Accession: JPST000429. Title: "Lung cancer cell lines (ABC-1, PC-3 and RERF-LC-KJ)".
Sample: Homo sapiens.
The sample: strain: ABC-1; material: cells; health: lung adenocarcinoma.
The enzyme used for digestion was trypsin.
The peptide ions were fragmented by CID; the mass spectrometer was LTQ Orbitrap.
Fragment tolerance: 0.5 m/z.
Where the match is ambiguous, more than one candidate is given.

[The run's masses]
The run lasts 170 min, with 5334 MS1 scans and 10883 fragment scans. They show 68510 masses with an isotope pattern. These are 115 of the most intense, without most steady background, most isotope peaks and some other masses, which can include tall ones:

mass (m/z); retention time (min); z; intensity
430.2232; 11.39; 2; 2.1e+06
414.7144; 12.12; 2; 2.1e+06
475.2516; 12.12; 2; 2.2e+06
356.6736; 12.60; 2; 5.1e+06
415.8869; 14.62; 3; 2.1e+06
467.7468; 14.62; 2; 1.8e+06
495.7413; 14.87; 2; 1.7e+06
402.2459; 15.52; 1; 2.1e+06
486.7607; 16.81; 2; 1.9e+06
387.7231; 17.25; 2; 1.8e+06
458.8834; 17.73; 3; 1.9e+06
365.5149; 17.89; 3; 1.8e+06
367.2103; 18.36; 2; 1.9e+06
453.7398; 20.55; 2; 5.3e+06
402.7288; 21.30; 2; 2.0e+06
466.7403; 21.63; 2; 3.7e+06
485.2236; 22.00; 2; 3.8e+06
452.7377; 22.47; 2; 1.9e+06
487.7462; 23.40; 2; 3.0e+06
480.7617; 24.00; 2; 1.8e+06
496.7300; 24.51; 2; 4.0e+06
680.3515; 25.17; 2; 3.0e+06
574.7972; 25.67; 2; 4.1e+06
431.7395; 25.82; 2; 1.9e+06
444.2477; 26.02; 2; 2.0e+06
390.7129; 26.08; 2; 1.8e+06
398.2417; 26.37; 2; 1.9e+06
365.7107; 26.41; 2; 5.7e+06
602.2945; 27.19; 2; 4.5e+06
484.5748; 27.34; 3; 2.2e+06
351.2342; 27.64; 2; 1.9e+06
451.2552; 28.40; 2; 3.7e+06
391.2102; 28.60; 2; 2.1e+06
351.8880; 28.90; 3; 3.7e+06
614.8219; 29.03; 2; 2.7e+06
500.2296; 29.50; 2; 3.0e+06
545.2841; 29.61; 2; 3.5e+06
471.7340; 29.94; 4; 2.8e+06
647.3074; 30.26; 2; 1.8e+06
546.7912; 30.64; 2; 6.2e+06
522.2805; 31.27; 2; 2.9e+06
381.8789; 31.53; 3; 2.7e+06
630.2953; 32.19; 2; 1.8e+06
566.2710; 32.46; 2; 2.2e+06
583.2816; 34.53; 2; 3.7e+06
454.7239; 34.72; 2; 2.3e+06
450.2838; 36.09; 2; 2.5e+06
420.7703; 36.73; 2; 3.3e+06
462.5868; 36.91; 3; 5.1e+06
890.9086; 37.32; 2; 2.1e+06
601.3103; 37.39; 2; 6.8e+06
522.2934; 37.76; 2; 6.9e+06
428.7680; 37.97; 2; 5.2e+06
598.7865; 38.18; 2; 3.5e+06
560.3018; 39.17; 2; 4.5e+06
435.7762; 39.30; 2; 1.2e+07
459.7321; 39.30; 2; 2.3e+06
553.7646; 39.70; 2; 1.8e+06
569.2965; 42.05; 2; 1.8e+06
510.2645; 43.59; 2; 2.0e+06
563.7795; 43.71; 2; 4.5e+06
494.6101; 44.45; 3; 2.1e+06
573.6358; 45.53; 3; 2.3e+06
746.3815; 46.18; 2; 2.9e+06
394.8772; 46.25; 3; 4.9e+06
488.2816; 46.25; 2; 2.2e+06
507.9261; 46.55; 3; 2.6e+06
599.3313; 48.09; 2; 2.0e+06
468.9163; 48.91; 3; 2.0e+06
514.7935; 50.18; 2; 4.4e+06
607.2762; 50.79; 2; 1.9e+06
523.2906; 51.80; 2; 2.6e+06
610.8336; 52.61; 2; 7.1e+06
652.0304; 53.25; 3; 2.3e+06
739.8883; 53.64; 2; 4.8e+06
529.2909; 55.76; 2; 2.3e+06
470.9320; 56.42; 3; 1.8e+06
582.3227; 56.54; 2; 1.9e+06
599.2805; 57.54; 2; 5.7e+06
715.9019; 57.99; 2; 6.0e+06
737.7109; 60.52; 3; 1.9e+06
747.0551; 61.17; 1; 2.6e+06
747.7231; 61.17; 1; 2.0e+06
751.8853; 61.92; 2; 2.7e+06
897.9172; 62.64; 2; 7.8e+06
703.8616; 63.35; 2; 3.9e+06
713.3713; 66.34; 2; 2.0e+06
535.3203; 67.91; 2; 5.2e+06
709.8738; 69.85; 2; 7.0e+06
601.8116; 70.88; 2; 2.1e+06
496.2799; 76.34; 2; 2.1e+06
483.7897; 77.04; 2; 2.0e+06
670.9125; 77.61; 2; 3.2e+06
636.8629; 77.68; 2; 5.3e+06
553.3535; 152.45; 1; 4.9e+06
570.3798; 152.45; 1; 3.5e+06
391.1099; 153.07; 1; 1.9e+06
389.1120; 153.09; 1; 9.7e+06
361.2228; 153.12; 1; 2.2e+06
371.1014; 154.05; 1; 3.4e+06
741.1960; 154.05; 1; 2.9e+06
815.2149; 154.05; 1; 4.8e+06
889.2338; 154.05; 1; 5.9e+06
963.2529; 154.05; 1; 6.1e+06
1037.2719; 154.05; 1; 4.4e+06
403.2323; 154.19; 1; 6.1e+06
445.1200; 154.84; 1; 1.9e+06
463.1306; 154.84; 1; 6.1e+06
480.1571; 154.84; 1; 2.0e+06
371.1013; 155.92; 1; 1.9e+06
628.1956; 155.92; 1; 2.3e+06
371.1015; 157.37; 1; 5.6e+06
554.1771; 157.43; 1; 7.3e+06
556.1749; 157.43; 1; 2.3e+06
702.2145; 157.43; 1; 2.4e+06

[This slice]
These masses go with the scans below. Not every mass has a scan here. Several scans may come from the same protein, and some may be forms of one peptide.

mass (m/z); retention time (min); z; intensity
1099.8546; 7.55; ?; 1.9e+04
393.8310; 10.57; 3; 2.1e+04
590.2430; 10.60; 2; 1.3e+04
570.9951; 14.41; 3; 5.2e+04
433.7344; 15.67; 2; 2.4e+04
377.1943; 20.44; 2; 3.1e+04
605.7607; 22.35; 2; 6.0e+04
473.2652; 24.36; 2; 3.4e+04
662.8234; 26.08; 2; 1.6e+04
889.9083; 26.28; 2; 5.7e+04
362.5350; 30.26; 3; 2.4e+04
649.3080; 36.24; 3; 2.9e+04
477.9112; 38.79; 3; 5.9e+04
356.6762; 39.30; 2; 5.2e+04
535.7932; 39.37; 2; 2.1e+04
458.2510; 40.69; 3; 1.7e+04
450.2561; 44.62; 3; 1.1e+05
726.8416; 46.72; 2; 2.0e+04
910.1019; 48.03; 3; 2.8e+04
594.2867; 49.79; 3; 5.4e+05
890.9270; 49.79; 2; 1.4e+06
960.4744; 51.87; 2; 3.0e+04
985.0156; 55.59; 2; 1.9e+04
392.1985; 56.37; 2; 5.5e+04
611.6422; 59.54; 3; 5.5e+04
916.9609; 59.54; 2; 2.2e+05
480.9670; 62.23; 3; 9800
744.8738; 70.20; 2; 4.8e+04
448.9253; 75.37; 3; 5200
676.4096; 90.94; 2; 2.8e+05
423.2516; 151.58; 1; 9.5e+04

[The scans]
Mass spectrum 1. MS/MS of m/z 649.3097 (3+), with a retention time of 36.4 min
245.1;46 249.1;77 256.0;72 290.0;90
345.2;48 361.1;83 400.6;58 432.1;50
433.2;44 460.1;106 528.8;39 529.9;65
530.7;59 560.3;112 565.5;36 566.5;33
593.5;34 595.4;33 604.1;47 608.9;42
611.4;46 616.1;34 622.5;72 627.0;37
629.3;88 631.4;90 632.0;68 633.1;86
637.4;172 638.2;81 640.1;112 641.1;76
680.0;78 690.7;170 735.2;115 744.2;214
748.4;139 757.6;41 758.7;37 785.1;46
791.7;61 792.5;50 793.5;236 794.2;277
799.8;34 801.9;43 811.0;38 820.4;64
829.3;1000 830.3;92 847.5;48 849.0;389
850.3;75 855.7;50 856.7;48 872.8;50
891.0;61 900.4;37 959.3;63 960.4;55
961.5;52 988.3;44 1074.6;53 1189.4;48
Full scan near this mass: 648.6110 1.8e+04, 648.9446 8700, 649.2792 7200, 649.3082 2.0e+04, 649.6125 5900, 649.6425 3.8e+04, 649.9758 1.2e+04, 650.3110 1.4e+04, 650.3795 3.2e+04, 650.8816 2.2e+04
Fragment ions: {"829.3": "y15^2", "793.5": "y14^2", "744.2": "y13^2", "735.2": "y13-H2O^2 or y13-NH3^2", "560.3": "a5", "460.1": "b4", "290.0": "b2", "631.4": "y11^2", "361.1": "b3", "680.0": "y12^2", "959.3": "y9", "1074.6": "b9", "1189.4": "b10", "900.4": "b16^2", "595.4": "b10^2"}
Peptide: DC[+71.0371]AVKPC[+71.0371]QSDEVPDGIK
Confidence in the match: 0.90
From: ERO1-like protein alpha (ERO1A, Q96HE7)

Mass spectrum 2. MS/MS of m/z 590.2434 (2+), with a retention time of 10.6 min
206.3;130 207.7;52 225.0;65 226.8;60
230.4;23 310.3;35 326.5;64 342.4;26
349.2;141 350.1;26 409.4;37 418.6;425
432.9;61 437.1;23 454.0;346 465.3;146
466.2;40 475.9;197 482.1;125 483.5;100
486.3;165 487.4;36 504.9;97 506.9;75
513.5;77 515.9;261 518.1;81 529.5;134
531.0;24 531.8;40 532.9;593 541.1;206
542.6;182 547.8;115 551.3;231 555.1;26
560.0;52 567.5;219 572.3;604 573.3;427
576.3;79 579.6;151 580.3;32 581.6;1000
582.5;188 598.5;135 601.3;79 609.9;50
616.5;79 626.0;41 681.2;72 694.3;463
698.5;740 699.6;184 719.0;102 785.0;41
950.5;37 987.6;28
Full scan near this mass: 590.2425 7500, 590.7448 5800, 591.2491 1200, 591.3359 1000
Fragment ions: {"581.6": "p-H2O^2", "698.5": "y6", "532.9": "y9^2", "694.3": "b6", "418.6": "y7^2", "551.3": "a5", "475.9": "y8^2", "699.6": "y6 iso1", "486.3": "y4", "465.3": "b4-NH3", "349.2": "y3", "482.1": "b4", "601.3": "y5", "466.2": "b4-NH3 iso1", "950.5": "y8", "487.4": "y4 iso1", "987.6": "b9-H2O", "350.1": "y3 iso1"}
Peptide: DNDHPDHSSR
Confidence in the match: 0.99
From: Alpha-(1,6)-fucosyltransferase (FUT8, Q9BYC5)

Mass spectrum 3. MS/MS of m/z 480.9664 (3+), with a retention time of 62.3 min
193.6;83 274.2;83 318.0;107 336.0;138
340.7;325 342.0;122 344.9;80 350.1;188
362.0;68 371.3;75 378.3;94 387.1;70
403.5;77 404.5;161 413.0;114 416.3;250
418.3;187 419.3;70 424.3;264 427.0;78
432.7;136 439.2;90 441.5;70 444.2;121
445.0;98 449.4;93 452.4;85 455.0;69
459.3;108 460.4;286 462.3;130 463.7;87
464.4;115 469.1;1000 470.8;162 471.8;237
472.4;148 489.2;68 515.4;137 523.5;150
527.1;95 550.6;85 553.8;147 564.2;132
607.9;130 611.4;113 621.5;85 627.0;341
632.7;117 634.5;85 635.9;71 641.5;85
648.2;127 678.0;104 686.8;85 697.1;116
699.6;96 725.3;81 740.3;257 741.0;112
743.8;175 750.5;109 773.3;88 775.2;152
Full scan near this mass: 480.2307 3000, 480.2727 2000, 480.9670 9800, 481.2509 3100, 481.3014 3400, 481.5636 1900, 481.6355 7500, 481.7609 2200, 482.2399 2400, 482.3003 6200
Fragment ions: none
Peptide: no reliable match

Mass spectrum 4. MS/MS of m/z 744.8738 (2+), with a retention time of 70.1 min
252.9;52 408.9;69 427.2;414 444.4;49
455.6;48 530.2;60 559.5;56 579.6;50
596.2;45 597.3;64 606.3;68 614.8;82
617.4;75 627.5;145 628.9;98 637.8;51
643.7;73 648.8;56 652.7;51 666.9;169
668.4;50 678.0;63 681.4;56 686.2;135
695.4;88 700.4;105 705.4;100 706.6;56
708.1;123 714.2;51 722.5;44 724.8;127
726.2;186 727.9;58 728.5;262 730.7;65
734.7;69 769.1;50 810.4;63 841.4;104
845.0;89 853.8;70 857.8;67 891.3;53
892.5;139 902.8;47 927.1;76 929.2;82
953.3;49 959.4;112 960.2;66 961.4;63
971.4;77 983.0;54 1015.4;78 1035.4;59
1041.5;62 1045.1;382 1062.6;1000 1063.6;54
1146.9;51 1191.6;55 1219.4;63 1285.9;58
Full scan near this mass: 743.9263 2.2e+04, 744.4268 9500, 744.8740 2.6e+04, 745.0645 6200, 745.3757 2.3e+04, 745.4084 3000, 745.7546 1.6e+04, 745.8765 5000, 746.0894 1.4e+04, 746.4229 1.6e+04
Fragment ions: {"1062.6": "b9", "427.2": "y3", "728.5": "b6-NH3", "892.5": "b7", "614.8": "y10^2", "971.4": "y8", "597.3": "y5", "1063.6": "b9 iso1"}
Peptide: FIQENIFGIC[+71.0371]PH
Confidence in the match: 0.50
Alternative assignments: anything else, 0.50
From: Protein disulfide-isomerase A3 (PDIA3, P30101), if the peptide is right

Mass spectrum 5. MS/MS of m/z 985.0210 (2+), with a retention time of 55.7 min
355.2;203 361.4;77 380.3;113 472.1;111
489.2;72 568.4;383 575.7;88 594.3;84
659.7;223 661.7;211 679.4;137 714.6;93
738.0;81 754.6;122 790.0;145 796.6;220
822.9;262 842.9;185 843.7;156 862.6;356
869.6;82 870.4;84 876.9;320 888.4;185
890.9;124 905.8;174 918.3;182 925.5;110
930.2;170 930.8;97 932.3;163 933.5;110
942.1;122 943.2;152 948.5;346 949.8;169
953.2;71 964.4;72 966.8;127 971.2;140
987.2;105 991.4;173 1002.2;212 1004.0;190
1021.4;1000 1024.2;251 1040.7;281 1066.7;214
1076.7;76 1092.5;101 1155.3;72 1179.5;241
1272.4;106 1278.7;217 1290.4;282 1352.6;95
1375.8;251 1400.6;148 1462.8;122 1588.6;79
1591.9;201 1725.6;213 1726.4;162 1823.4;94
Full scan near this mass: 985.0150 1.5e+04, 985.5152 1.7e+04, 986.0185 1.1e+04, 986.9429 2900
Fragment ions: {"1021.4": "y9", "948.5": "b9", "1290.4": "b12", "1375.8": "y13", "1179.5": "y11", "796.6": "y15^2", "1278.7": "y12", "355.2": "y3-NH3", "1591.9": "y15", "679.4": "y6", "1272.4": "b12-H2O", "1092.5": "y10", "594.3": "b5"}
Peptide: TYITDPVSAPC[+71.0371]APPLQPK
Confidence in the match: 0.90
From: Lipoma-preferred partner (LPP, Q93052)

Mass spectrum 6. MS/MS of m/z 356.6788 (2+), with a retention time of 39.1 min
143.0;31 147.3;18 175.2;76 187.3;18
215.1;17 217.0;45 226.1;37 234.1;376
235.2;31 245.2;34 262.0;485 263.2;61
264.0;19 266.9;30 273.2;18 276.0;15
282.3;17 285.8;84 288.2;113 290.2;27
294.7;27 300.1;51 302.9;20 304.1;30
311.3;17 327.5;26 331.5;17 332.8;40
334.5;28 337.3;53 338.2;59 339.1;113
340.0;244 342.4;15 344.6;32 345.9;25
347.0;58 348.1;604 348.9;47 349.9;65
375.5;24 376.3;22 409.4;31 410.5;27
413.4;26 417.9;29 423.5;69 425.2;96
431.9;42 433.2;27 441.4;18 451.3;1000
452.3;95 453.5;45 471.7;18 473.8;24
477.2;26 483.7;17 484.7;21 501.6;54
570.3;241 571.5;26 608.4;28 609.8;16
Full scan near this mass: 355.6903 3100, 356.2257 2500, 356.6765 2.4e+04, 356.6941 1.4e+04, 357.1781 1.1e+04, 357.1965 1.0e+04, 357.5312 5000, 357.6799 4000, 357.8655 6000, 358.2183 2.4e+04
Fragment ions: {"451.3": "b5", "348.1": "p-H2O^2", "262.0": "y2", "570.3": "y5", "452.3": "b5 iso1", "285.8": "y5^2", "175.2": "y1", "245.2": "y2-NH3", "433.2": "b5-H2O"}
Peptide: AANGHSR
Confidence in the match: 0.50
Alternative assignments: anything else, 0.50
From: Isoform 3 of Ligand-dependent corepressor (LCOR, Q96JN0-3), if the peptide is right

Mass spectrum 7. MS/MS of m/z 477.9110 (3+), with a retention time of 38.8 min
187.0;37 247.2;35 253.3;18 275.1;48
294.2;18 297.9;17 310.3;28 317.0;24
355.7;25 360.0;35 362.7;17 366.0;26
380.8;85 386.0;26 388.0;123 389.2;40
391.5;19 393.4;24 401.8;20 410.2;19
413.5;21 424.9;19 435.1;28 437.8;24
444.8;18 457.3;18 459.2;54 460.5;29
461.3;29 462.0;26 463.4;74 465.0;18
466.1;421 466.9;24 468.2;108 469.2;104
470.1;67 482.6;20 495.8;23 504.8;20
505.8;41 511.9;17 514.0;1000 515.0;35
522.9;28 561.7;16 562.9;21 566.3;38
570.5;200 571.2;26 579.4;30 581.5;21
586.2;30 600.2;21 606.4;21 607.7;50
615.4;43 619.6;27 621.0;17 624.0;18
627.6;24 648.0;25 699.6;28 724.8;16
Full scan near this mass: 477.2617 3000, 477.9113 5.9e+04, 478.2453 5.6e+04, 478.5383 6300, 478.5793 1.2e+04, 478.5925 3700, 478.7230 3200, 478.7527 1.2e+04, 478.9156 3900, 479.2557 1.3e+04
Fragment ions: none
Peptide: no confident match

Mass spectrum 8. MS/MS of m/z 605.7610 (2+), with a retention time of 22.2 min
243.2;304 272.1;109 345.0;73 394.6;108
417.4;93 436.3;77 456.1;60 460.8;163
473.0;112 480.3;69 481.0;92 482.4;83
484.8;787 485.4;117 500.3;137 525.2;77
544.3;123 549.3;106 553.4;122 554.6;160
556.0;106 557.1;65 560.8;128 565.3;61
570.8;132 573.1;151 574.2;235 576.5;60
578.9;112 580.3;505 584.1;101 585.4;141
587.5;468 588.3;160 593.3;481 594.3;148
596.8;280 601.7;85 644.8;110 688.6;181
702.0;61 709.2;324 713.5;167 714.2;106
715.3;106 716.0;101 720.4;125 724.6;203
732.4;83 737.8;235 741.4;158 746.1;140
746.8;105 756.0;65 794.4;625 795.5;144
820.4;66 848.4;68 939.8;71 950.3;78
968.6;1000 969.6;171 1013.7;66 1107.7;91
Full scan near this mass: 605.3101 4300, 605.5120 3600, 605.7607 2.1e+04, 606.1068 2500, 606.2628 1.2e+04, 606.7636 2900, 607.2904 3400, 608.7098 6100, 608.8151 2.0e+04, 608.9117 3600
Fragment ions: {"968.6": "y9", "484.8": "y9^2", "794.4": "y8", "593.3": "y5", "243.2": "b2", "596.8": "p-H2O^2", "969.6": "y9 iso1", "594.3": "y5 iso1", "795.5": "y8 iso1", "549.3": "y10^2", "417.4": "b3", "950.3": "y9-H2O", "820.4": "b8"}
Peptide: LEC[+71.0371]GGSAMEDK
Confidence in the match: 0.90
From: Retinaldehyde dehydrogenase 3 (ALDH1A3, P47895)

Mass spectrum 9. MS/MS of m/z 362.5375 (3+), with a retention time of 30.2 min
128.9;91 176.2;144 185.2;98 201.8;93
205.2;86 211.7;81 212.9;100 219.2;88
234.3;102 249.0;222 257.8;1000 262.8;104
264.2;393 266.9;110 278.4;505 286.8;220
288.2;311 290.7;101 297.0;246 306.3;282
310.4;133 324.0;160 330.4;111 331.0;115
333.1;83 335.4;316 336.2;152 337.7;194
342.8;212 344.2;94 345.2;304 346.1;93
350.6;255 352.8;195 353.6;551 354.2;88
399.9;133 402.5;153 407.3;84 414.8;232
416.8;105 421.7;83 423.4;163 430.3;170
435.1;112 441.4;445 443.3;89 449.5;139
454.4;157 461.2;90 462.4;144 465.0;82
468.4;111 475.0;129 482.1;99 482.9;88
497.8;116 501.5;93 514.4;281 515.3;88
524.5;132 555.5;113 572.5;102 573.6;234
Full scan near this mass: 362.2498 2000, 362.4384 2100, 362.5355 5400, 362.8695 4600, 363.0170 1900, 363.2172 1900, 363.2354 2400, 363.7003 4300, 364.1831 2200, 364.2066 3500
Fragment ions: {"514.4": "b4", "342.8": "b6^2", "572.5": "y6", "515.3": "b4 iso1"}
Peptide: WNNVGLLGGR
Confidence in the match: 0.30
Alternative assignments: anything else, 0.70
From: Leucine-rich repeat-containing protein 45 (LRRC45, Q96CN5), if the peptide is right

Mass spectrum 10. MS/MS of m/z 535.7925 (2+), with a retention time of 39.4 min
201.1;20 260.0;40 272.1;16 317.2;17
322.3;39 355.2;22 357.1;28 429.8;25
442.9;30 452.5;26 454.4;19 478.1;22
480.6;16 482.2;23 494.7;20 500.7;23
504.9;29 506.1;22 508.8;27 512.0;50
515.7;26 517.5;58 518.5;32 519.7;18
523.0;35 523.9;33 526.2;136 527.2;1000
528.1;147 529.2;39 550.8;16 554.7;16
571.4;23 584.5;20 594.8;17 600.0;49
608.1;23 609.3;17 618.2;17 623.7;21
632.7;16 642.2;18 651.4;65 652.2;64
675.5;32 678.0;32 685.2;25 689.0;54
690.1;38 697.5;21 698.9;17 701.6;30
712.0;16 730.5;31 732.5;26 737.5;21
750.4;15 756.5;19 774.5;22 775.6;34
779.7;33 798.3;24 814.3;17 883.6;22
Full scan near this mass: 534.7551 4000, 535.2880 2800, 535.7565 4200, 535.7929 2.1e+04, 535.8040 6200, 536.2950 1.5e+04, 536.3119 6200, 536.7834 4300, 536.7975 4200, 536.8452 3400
Fragment ions: none
Peptide: unknown

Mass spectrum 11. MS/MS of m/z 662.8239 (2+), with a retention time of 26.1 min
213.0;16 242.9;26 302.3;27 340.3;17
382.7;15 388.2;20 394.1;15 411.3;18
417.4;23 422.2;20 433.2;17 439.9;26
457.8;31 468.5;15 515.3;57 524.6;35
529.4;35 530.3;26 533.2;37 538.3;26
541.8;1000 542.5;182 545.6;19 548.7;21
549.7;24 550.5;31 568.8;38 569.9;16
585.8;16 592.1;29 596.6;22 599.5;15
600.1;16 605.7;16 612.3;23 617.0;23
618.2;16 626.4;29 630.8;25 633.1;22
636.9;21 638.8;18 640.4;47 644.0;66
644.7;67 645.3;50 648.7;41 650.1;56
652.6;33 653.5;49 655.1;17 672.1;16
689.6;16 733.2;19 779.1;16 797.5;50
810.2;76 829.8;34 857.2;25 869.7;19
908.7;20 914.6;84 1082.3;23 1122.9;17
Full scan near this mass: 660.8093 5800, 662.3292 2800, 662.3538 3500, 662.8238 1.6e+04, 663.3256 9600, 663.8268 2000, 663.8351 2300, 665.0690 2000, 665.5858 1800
Fragment ions: {"541.8": "y11^2", "914.6": "y9", "810.2": "b8", "515.3": "y5", "457.8": "y9^2"}
Peptide: LEPAGPAC[+71.0371]PEGGR
Confidence in the match: 0.90
From: Conserved oligomeric Golgi complex subunit 8 (COG8, Q96MW5)

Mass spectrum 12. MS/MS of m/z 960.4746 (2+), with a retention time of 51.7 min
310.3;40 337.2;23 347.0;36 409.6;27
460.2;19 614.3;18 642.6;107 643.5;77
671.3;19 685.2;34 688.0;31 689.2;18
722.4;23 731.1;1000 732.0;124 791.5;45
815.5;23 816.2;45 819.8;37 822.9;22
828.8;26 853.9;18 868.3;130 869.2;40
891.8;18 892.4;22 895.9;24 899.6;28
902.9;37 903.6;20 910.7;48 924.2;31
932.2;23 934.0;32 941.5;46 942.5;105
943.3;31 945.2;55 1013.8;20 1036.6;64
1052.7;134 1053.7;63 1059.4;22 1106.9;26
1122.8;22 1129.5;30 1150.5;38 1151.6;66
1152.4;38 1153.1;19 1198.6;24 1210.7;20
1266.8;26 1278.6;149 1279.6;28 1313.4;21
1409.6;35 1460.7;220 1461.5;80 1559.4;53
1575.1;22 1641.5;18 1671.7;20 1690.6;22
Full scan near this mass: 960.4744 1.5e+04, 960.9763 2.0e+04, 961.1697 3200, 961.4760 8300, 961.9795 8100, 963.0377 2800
Fragment ions: {"731.1": "y14^2", "1460.7": "y14", "1278.6": "b12", "1052.7": "y10", "868.3": "b8", "1461.5": "y14 iso1", "1151.6": "y11", "1053.7": "y10 iso1", "869.2": "b8 iso1", "1152.4": "y11 iso1", "1150.5": "b11", "902.9": "y17^2", "347.0": "b3", "1279.6": "b12 iso1", "1671.7": "b16-NH3", "460.2": "b4"}
Peptide: DC[+71.0371]GLPPDVPNAQPALEGR
Confidence in the match: 0.90
From: Complement decay-accelerating factor (CD55, P08174)

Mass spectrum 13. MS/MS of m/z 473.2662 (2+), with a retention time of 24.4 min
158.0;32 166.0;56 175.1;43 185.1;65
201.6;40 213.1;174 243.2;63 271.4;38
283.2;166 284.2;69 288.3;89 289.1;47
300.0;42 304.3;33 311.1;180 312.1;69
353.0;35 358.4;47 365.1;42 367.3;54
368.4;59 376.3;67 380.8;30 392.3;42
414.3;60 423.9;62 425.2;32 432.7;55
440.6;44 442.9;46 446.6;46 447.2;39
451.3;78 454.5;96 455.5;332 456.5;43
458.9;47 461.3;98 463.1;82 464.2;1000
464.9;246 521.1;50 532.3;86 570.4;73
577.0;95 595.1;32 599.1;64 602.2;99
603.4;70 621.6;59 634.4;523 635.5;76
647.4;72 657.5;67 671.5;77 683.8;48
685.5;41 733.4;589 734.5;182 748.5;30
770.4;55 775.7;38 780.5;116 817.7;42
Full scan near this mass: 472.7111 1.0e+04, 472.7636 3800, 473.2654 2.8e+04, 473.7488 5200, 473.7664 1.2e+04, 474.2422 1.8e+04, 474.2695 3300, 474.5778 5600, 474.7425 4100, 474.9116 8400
Fragment ions: {"464.2": "p-H2O^2", "733.4": "y6", "734.5": "y6 iso1", "213.1": "b2", "283.2": "b3-NH3", "780.5": "b7", "532.3": "y4", "570.4": "b5", "376.3": "y3", "185.1": "a2", "414.3": "b4", "166.0": "y1"}
Peptide: VLSNRPIM[+15.9949]
Confidence in the match: 0.98
From: Ras GTPase-activating protein-binding protein 1 (G3BP1, Q13283)

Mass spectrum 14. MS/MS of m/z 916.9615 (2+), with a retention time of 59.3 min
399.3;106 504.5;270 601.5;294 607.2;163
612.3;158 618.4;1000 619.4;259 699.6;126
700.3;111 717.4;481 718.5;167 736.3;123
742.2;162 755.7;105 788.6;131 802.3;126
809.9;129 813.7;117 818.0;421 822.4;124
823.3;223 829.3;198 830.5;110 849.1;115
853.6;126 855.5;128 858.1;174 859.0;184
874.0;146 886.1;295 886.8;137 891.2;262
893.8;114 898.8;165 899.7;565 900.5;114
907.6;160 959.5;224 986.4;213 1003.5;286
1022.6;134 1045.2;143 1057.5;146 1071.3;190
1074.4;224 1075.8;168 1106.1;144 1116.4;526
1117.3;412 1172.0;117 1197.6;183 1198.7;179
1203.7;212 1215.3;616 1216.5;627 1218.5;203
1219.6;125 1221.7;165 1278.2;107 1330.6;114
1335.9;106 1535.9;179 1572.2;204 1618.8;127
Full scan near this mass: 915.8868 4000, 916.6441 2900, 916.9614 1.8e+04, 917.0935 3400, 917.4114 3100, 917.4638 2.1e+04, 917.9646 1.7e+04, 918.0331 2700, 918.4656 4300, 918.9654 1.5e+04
Fragment ions: {"618.4": "y5", "1116.4": "b10", "717.4": "y6", "818.0": "y14^2", "1117.3": "b10 iso1", "1003.5": "b9", "504.5": "y4", "619.4": "y5 iso1", "1074.4": "y9", "959.5": "y8", "986.4": "b9-NH3", "1197.6": "b11-H2O", "1535.9": "y13", "718.5": "y6 iso1", "1221.7": "y10", "612.3": "b6", "1057.5": "y9-NH3"}
Peptide: VVVAENFDEIVNNENK
Confidence in the match: 0.99
From: Protein disulfide-isomerase A3 (PDIA3, P30101)

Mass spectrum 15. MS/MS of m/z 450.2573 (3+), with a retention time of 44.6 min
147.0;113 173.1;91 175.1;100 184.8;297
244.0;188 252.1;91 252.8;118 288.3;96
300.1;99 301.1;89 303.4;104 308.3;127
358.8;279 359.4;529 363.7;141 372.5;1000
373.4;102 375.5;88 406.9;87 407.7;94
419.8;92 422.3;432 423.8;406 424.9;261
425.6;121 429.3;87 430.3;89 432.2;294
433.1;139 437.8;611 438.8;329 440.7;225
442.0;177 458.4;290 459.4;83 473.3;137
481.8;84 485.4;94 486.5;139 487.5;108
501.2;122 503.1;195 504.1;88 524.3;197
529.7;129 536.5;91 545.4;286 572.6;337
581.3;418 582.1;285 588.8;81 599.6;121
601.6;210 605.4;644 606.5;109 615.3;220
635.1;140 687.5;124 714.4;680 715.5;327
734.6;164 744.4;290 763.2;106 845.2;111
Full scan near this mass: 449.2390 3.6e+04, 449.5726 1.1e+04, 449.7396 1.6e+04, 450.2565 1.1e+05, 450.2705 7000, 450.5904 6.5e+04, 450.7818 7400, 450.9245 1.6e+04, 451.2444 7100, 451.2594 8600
Fragment ions: {"432.2": "b8^2", "545.4": "b10^2", "358.8": "y6^2 or b7-H2O^2", "615.3": "y5", "486.5": "y4", "308.3": "b6-H2O^2 or y5^2", "147.0": "y1", "175.1": "b3^2"}
Peptide: HPNGNITELLLK
Confidence in the match: 0.60
Alternative assignments: anything else, 0.40
From: Staphylococcal nuclease domain-containing protein 1 (SND1, Q7KZF4), if the peptide is right

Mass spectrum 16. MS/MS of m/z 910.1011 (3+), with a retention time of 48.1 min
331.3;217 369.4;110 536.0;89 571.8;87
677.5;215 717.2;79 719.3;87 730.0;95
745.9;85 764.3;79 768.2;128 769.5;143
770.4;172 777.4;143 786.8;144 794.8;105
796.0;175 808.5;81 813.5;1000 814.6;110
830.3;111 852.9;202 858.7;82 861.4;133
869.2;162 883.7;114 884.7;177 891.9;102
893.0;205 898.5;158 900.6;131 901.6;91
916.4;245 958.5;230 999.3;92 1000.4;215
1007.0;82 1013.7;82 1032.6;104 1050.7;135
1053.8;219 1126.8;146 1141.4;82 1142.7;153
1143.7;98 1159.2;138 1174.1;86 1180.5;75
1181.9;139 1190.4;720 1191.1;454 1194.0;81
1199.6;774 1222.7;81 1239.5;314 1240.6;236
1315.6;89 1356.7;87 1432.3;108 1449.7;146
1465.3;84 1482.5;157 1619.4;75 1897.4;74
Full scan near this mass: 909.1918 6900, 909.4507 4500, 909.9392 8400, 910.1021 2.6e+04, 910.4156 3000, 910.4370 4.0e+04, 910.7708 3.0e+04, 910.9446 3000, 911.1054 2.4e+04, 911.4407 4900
Fragment ions: {"813.5": "y8", "1199.6": "b24^2", "1190.4": "b24-H2O^2", "1239.5": "b12 or b25-H2O^2", "916.4": "b9", "958.5": "b19^2", "331.3": "y3", "884.7": "y9", "770.4": "b8-NH3", "769.5": "b8-H2O", "814.6": "y8 iso1", "794.8": "b15^2", "1315.6": "y14", "1141.4": "y12", "1013.7": "y10", "858.7": "y17^2 or b17^2", "1007.0": "b20^2 or y20^2"}
Peptide: QGAESDQAEPIIC[+71.0371]SSGAEAPANSLPSK
Confidence in the match: 0.90
From: Mitochondrial antiviral-signaling protein (MAVS, Q7Z434)

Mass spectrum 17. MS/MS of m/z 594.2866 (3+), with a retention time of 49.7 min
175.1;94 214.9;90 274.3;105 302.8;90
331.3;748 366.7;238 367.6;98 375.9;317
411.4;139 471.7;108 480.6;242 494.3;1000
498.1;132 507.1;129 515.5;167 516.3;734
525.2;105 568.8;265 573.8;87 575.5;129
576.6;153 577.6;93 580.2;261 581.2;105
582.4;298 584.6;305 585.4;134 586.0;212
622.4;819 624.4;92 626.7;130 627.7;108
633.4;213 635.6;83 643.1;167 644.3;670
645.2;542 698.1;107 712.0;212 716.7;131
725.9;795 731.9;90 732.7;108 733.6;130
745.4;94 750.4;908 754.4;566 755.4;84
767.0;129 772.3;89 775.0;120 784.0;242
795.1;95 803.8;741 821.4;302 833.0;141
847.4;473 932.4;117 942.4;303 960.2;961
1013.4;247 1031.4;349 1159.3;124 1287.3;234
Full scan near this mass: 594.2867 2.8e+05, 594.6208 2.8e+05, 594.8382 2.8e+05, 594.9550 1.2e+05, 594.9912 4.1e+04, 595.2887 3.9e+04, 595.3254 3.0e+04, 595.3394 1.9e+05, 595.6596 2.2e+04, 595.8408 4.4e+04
Fragment ions: {"494.3": "y4", "960.2": "b9", "750.4": "y6", "622.4": "y5", "725.9": "b13^2", "331.3": "y3", "803.8": "b15^2", "516.3": "b5 or b10^2", "644.3": "b12^2", "754.4": "b14^2", "847.4": "b8", "1031.4": "b10", "375.9": "y6^2", "821.4": "y7", "568.8": "y10^2", "580.2": "b11^2", "480.6": "b9^2", "784.0": "y14^2", "633.4": "y11^2", "411.4": "y7^2", "1159.3": "b11", "775.0": "y14-H2O^2", "471.7": "b9-H2O^2", "698.1": "y12^2", "274.3": "y2", "525.2": "y9^2", "795.1": "b15-H2O^2", "175.1": "y1", "745.4": "b14-H2O^2"}
Peptide: VDATEESDLAQQYGVR
Confidence in the match: 0.99
From: Protein disulfide-isomerase (P4HB, P07237)

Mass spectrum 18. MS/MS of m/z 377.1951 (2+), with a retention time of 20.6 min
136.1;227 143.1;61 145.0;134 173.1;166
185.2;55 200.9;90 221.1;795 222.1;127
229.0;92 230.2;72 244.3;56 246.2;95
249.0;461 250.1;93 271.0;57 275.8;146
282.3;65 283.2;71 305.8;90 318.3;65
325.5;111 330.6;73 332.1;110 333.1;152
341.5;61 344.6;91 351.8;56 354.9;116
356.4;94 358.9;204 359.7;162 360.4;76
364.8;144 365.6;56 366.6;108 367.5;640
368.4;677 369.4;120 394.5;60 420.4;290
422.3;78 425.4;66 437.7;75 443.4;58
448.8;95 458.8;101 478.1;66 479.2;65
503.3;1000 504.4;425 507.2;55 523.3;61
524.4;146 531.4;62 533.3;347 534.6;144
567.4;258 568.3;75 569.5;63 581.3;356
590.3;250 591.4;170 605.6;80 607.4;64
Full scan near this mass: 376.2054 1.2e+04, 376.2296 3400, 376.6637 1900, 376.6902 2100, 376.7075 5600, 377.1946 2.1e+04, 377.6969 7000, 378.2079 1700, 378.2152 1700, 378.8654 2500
Fragment ions: {"221.1": "b2", "368.4": "p-H2O^2", "533.3": "y5", "420.4": "y4", "590.3": "y6", "333.1": "y3", "478.1": "b5", "607.4": "b6"}
Peptide: YGISGEK
Confidence in the match: 0.99
From: Chloride channel CLIC-like protein 1 (CLCC1, Q96S66)

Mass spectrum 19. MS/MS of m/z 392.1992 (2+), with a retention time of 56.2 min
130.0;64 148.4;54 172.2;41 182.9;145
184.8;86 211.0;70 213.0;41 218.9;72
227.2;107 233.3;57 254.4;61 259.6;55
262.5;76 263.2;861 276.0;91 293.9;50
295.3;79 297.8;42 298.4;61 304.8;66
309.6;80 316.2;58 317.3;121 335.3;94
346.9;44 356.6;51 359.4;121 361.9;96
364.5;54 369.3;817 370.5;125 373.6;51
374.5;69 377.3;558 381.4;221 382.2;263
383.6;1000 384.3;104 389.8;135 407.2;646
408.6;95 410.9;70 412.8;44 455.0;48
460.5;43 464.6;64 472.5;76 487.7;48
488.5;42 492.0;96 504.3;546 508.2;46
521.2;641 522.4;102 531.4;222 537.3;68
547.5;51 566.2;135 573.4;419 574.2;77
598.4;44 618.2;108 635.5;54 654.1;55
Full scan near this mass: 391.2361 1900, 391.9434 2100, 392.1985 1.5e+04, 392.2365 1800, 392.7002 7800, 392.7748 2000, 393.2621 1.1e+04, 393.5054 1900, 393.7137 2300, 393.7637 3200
Fragment ions: {"383.6": "p-H2O^2", "407.2": "b4-H2O", "504.3": "b5-H2O", "359.4": "y3", "227.2": "b2"}
Peptide: EPPTPDK
Confidence in the match: 0.95
From: Protein ERGIC-53 (LMAN1, P49257)

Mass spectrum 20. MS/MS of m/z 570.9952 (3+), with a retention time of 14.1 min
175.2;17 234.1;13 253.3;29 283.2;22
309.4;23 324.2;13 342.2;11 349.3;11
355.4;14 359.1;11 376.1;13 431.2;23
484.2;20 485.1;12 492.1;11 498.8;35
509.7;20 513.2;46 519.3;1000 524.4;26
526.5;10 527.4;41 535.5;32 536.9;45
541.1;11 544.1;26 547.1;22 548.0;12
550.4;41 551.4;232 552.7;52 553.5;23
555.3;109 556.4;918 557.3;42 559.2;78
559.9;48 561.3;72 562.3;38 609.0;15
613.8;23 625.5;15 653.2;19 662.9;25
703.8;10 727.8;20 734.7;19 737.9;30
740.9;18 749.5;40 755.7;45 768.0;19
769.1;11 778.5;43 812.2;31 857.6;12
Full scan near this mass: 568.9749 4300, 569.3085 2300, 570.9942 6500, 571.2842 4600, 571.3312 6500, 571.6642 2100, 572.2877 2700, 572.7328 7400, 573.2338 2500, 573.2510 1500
Fragment ions: {"519.3": "y5", "556.4": "b5", "557.3": "b5 iso1"}
Peptide: EQAVQVPVKGRGLSSR
Confidence in the match: 0.55
Alternative assignments: anything else, 0.45
From: Protein PRRC2B (PRRC2B, Q5JSZ5), if the peptide is right

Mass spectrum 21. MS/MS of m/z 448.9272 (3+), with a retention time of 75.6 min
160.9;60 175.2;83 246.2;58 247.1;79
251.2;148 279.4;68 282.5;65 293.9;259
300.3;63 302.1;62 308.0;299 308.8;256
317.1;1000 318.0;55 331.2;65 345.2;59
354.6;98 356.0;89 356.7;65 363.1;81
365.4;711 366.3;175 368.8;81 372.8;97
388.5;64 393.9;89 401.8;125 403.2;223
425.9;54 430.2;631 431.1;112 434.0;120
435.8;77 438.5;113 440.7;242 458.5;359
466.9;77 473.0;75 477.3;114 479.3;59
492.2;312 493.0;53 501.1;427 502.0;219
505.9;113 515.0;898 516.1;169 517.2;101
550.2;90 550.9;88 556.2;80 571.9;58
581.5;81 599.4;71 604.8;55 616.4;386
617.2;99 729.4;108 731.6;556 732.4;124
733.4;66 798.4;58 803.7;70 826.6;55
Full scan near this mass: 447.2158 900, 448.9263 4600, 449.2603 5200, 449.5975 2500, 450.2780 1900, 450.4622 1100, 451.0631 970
Fragment ions: {"317.1": "y3", "515.0": "b8^2", "365.4": "b6^2", "430.2": "y4", "731.6": "y6", "501.1": "b4", "616.4": "y5", "458.5": "b7^2", "308.0": "b5^2", "251.2": "b2 or b4^2", "732.4": "y6 iso1", "505.9": "b8-H2O^2", "431.1": "y4 iso1", "729.4": "b6", "550.2": "b9^2", "175.2": "y1", "599.4": "y5-NH3", "479.3": "y8^2", "246.2": "y2"}
Peptide: HLHLLDWLAAR
Confidence in the match: 0.99
From: Acetylgalactosaminyl-O-glycosyl-glycoprotein beta-1,3-N-acetylglucosaminyltransferase (B3GNT6, Q6ZMB0)

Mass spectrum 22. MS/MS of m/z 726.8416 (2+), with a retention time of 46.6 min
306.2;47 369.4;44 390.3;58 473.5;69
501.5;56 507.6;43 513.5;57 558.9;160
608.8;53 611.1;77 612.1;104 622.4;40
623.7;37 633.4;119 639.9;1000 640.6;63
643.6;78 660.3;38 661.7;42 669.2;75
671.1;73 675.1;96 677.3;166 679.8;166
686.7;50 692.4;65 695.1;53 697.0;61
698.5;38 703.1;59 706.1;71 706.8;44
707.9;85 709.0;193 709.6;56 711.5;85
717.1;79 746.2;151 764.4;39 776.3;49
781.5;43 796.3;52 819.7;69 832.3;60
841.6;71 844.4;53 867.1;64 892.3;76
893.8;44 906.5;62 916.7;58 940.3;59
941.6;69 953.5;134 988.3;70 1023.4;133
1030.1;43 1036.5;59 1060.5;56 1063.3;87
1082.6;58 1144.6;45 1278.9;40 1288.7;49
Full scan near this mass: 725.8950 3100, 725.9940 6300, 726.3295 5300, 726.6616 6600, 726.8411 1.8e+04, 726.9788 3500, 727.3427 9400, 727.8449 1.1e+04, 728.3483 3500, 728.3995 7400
Fragment ions: {"639.9": "y10^2", "677.3": "y5", "953.5": "y7", "1063.3": "b9", "390.3": "y3", "1082.6": "y8", "776.3": "b7", "660.3": "y5-NH3"}
Peptide: SSPVEFEC[+71.0371]INEK
Confidence in the match: 0.90
From: Copine-3 (CPNE3, O75131)

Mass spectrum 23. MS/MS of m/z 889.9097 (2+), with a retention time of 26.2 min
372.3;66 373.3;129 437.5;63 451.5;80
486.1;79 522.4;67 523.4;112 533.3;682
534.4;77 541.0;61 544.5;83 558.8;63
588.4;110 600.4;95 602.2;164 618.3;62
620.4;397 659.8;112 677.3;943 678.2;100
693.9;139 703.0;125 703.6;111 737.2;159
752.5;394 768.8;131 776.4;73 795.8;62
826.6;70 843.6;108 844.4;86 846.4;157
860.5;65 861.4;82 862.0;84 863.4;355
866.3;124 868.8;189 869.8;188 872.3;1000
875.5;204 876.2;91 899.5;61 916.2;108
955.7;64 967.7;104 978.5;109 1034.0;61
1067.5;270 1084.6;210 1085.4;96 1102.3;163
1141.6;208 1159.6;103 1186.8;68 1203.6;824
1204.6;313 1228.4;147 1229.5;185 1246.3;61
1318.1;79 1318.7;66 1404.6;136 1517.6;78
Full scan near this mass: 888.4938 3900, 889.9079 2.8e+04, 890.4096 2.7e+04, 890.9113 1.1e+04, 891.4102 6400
Fragment ions: {"677.3": "y6", "1203.6": "y11", "533.3": "y4", "620.4": "y5", "752.5": "y14^2", "863.4": "y8", "1204.6": "y11 iso1", "1084.6": "b11-H2O", "1141.6": "b12-H2O", "1229.5": "b13-NH3", "602.2": "y11^2 or y5-H2O", "846.4": "y8-NH3", "693.9": "y13-H2O^2", "1404.6": "y13", "703.0": "y13^2", "978.5": "y9", "1159.6": "b12", "678.2": "y6 iso1", "1517.6": "b15", "534.4": "y4 iso1", "776.4": "y7", "795.8": "y15^2", "899.5": "b9-NH3"}
Peptide: TSSVSNPQDSVGSPC[+71.0371]SR
Confidence in the match: 0.90
From: Paxillin (PXN, P49023)

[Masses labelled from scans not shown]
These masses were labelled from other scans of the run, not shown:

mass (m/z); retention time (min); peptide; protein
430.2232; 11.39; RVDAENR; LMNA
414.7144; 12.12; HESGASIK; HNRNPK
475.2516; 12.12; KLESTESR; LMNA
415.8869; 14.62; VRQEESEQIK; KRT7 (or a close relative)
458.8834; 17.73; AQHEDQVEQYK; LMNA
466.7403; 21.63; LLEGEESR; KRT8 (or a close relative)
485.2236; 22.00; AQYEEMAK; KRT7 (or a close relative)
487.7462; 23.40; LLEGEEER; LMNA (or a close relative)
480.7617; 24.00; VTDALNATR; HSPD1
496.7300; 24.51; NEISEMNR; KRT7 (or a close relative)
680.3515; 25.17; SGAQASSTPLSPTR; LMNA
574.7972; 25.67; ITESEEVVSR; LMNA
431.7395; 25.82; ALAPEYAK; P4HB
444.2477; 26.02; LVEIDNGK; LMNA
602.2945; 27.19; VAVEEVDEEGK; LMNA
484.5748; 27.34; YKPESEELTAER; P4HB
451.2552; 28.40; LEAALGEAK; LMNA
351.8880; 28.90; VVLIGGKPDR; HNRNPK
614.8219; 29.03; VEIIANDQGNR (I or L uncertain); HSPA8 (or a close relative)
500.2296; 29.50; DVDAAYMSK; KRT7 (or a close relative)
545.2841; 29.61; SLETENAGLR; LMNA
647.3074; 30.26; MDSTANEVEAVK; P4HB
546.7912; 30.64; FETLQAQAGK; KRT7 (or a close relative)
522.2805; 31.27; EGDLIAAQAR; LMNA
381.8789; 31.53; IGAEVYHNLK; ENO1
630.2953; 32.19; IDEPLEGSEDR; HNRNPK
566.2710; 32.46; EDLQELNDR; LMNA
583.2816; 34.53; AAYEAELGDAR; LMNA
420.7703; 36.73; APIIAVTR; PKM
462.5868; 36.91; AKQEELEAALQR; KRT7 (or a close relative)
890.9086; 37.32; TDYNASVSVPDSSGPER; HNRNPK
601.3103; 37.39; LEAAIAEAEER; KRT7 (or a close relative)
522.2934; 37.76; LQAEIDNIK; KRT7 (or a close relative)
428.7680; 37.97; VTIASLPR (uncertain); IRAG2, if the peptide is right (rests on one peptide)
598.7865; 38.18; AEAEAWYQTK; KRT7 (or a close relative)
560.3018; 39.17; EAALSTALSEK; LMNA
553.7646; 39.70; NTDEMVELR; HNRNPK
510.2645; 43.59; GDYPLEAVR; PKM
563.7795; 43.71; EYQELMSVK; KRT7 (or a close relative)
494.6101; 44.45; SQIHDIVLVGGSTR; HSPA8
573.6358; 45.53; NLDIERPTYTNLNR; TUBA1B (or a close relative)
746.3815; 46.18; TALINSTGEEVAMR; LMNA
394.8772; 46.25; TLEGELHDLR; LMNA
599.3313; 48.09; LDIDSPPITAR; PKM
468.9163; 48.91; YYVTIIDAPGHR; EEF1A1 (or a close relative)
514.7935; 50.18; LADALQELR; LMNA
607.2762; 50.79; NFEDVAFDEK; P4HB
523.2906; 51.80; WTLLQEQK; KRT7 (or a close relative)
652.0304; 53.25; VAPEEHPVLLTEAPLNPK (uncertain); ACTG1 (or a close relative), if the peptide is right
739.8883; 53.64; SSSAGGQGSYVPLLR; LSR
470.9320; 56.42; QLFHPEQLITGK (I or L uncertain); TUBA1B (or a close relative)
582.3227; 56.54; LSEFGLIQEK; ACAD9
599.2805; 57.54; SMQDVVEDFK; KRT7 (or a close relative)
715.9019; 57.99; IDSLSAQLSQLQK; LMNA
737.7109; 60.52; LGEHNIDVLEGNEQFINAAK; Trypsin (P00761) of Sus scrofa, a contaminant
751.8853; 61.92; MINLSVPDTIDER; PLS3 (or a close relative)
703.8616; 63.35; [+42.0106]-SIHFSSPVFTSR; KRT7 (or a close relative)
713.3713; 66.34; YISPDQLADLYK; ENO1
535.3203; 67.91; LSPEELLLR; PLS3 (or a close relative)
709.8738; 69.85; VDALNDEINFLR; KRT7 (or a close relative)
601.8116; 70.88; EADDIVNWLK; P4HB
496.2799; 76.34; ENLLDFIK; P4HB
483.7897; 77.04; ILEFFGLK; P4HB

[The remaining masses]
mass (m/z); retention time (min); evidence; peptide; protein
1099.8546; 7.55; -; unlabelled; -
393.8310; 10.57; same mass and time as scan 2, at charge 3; DNDHPDHSSR; FUT8
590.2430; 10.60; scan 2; DNDHPDHSSR; FUT8
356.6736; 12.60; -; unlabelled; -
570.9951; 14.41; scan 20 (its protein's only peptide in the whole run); EQAVQVPVKGRGLSSR (uncertain); PRRC2B, if the peptide is right (rests on one peptide)
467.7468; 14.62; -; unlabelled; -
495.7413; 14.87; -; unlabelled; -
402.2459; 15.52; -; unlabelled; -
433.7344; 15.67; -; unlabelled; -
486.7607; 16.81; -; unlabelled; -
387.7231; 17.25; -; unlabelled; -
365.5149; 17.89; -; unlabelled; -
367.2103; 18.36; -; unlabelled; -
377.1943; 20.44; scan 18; YGISGEK; CLCC1
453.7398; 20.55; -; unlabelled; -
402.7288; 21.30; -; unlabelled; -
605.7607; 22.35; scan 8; LEC[+71.0371]GGSAMEDK; ALDH1A3
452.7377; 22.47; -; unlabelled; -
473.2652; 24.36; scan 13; VLSNRPIM[+15.9949]; G3BP1
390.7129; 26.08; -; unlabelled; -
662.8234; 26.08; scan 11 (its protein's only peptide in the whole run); LEPAGPAC[+71.0371]PEGGR; COG8 (rests on one peptide)
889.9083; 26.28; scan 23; TSSVSNPQDSVGSPC[+71.0371]SR; PXN
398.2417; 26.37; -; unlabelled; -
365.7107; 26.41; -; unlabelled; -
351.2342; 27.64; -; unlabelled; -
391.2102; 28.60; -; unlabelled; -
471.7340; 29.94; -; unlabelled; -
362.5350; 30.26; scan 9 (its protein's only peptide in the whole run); WNNVGLLGGR (only a guess); LRRC45, if the peptide is right (rests on one peptide)
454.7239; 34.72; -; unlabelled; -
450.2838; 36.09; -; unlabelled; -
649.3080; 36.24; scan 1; DC[+71.0371]AVKPC[+71.0371]QSDEVPDGIK; ERO1A
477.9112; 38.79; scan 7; unlabelled; -
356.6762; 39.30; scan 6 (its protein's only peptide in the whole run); AANGHSR (uncertain); LCOR, if the peptide is right (rests on one peptide)
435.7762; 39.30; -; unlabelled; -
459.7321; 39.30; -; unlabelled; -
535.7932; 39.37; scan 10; unlabelled; -
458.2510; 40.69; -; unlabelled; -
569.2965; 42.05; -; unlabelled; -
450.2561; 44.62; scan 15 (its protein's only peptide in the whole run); HPNGNITELLLK (uncertain); SND1, if the peptide is right (rests on one peptide)
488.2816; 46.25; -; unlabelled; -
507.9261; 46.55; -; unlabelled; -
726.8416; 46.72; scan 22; SSPVEFEC[+71.0371]INEK; CPNE3
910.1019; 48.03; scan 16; QGAESDQAEPIIC[+71.0371]SSGAEAPANSLPSK; MAVS
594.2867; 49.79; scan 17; VDATEESDLAQQYGVR; P4HB
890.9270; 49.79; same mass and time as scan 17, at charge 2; VDATEESDLAQQYGVR; P4HB
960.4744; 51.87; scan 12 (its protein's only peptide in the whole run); DC[+71.0371]GLPPDVPNAQPALEGR; CD55 (rests on one peptide)
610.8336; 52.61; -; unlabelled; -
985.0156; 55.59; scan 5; TYITDPVSAPC[+71.0371]APPLQPK; LPP
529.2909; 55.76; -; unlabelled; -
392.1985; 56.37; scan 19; EPPTPDK; LMAN1
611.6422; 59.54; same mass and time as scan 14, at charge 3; VVVAENFDEIVNNENK; PDIA3
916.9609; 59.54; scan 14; VVVAENFDEIVNNENK; PDIA3
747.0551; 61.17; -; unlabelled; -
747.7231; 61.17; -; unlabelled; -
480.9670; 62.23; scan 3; unlabelled; -
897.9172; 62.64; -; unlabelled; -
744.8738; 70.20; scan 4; FIQENIFGIC[+71.0371]PH (uncertain); PDIA3, if the peptide is right
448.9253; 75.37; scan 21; HLHLLDWLAAR; B3GNT6
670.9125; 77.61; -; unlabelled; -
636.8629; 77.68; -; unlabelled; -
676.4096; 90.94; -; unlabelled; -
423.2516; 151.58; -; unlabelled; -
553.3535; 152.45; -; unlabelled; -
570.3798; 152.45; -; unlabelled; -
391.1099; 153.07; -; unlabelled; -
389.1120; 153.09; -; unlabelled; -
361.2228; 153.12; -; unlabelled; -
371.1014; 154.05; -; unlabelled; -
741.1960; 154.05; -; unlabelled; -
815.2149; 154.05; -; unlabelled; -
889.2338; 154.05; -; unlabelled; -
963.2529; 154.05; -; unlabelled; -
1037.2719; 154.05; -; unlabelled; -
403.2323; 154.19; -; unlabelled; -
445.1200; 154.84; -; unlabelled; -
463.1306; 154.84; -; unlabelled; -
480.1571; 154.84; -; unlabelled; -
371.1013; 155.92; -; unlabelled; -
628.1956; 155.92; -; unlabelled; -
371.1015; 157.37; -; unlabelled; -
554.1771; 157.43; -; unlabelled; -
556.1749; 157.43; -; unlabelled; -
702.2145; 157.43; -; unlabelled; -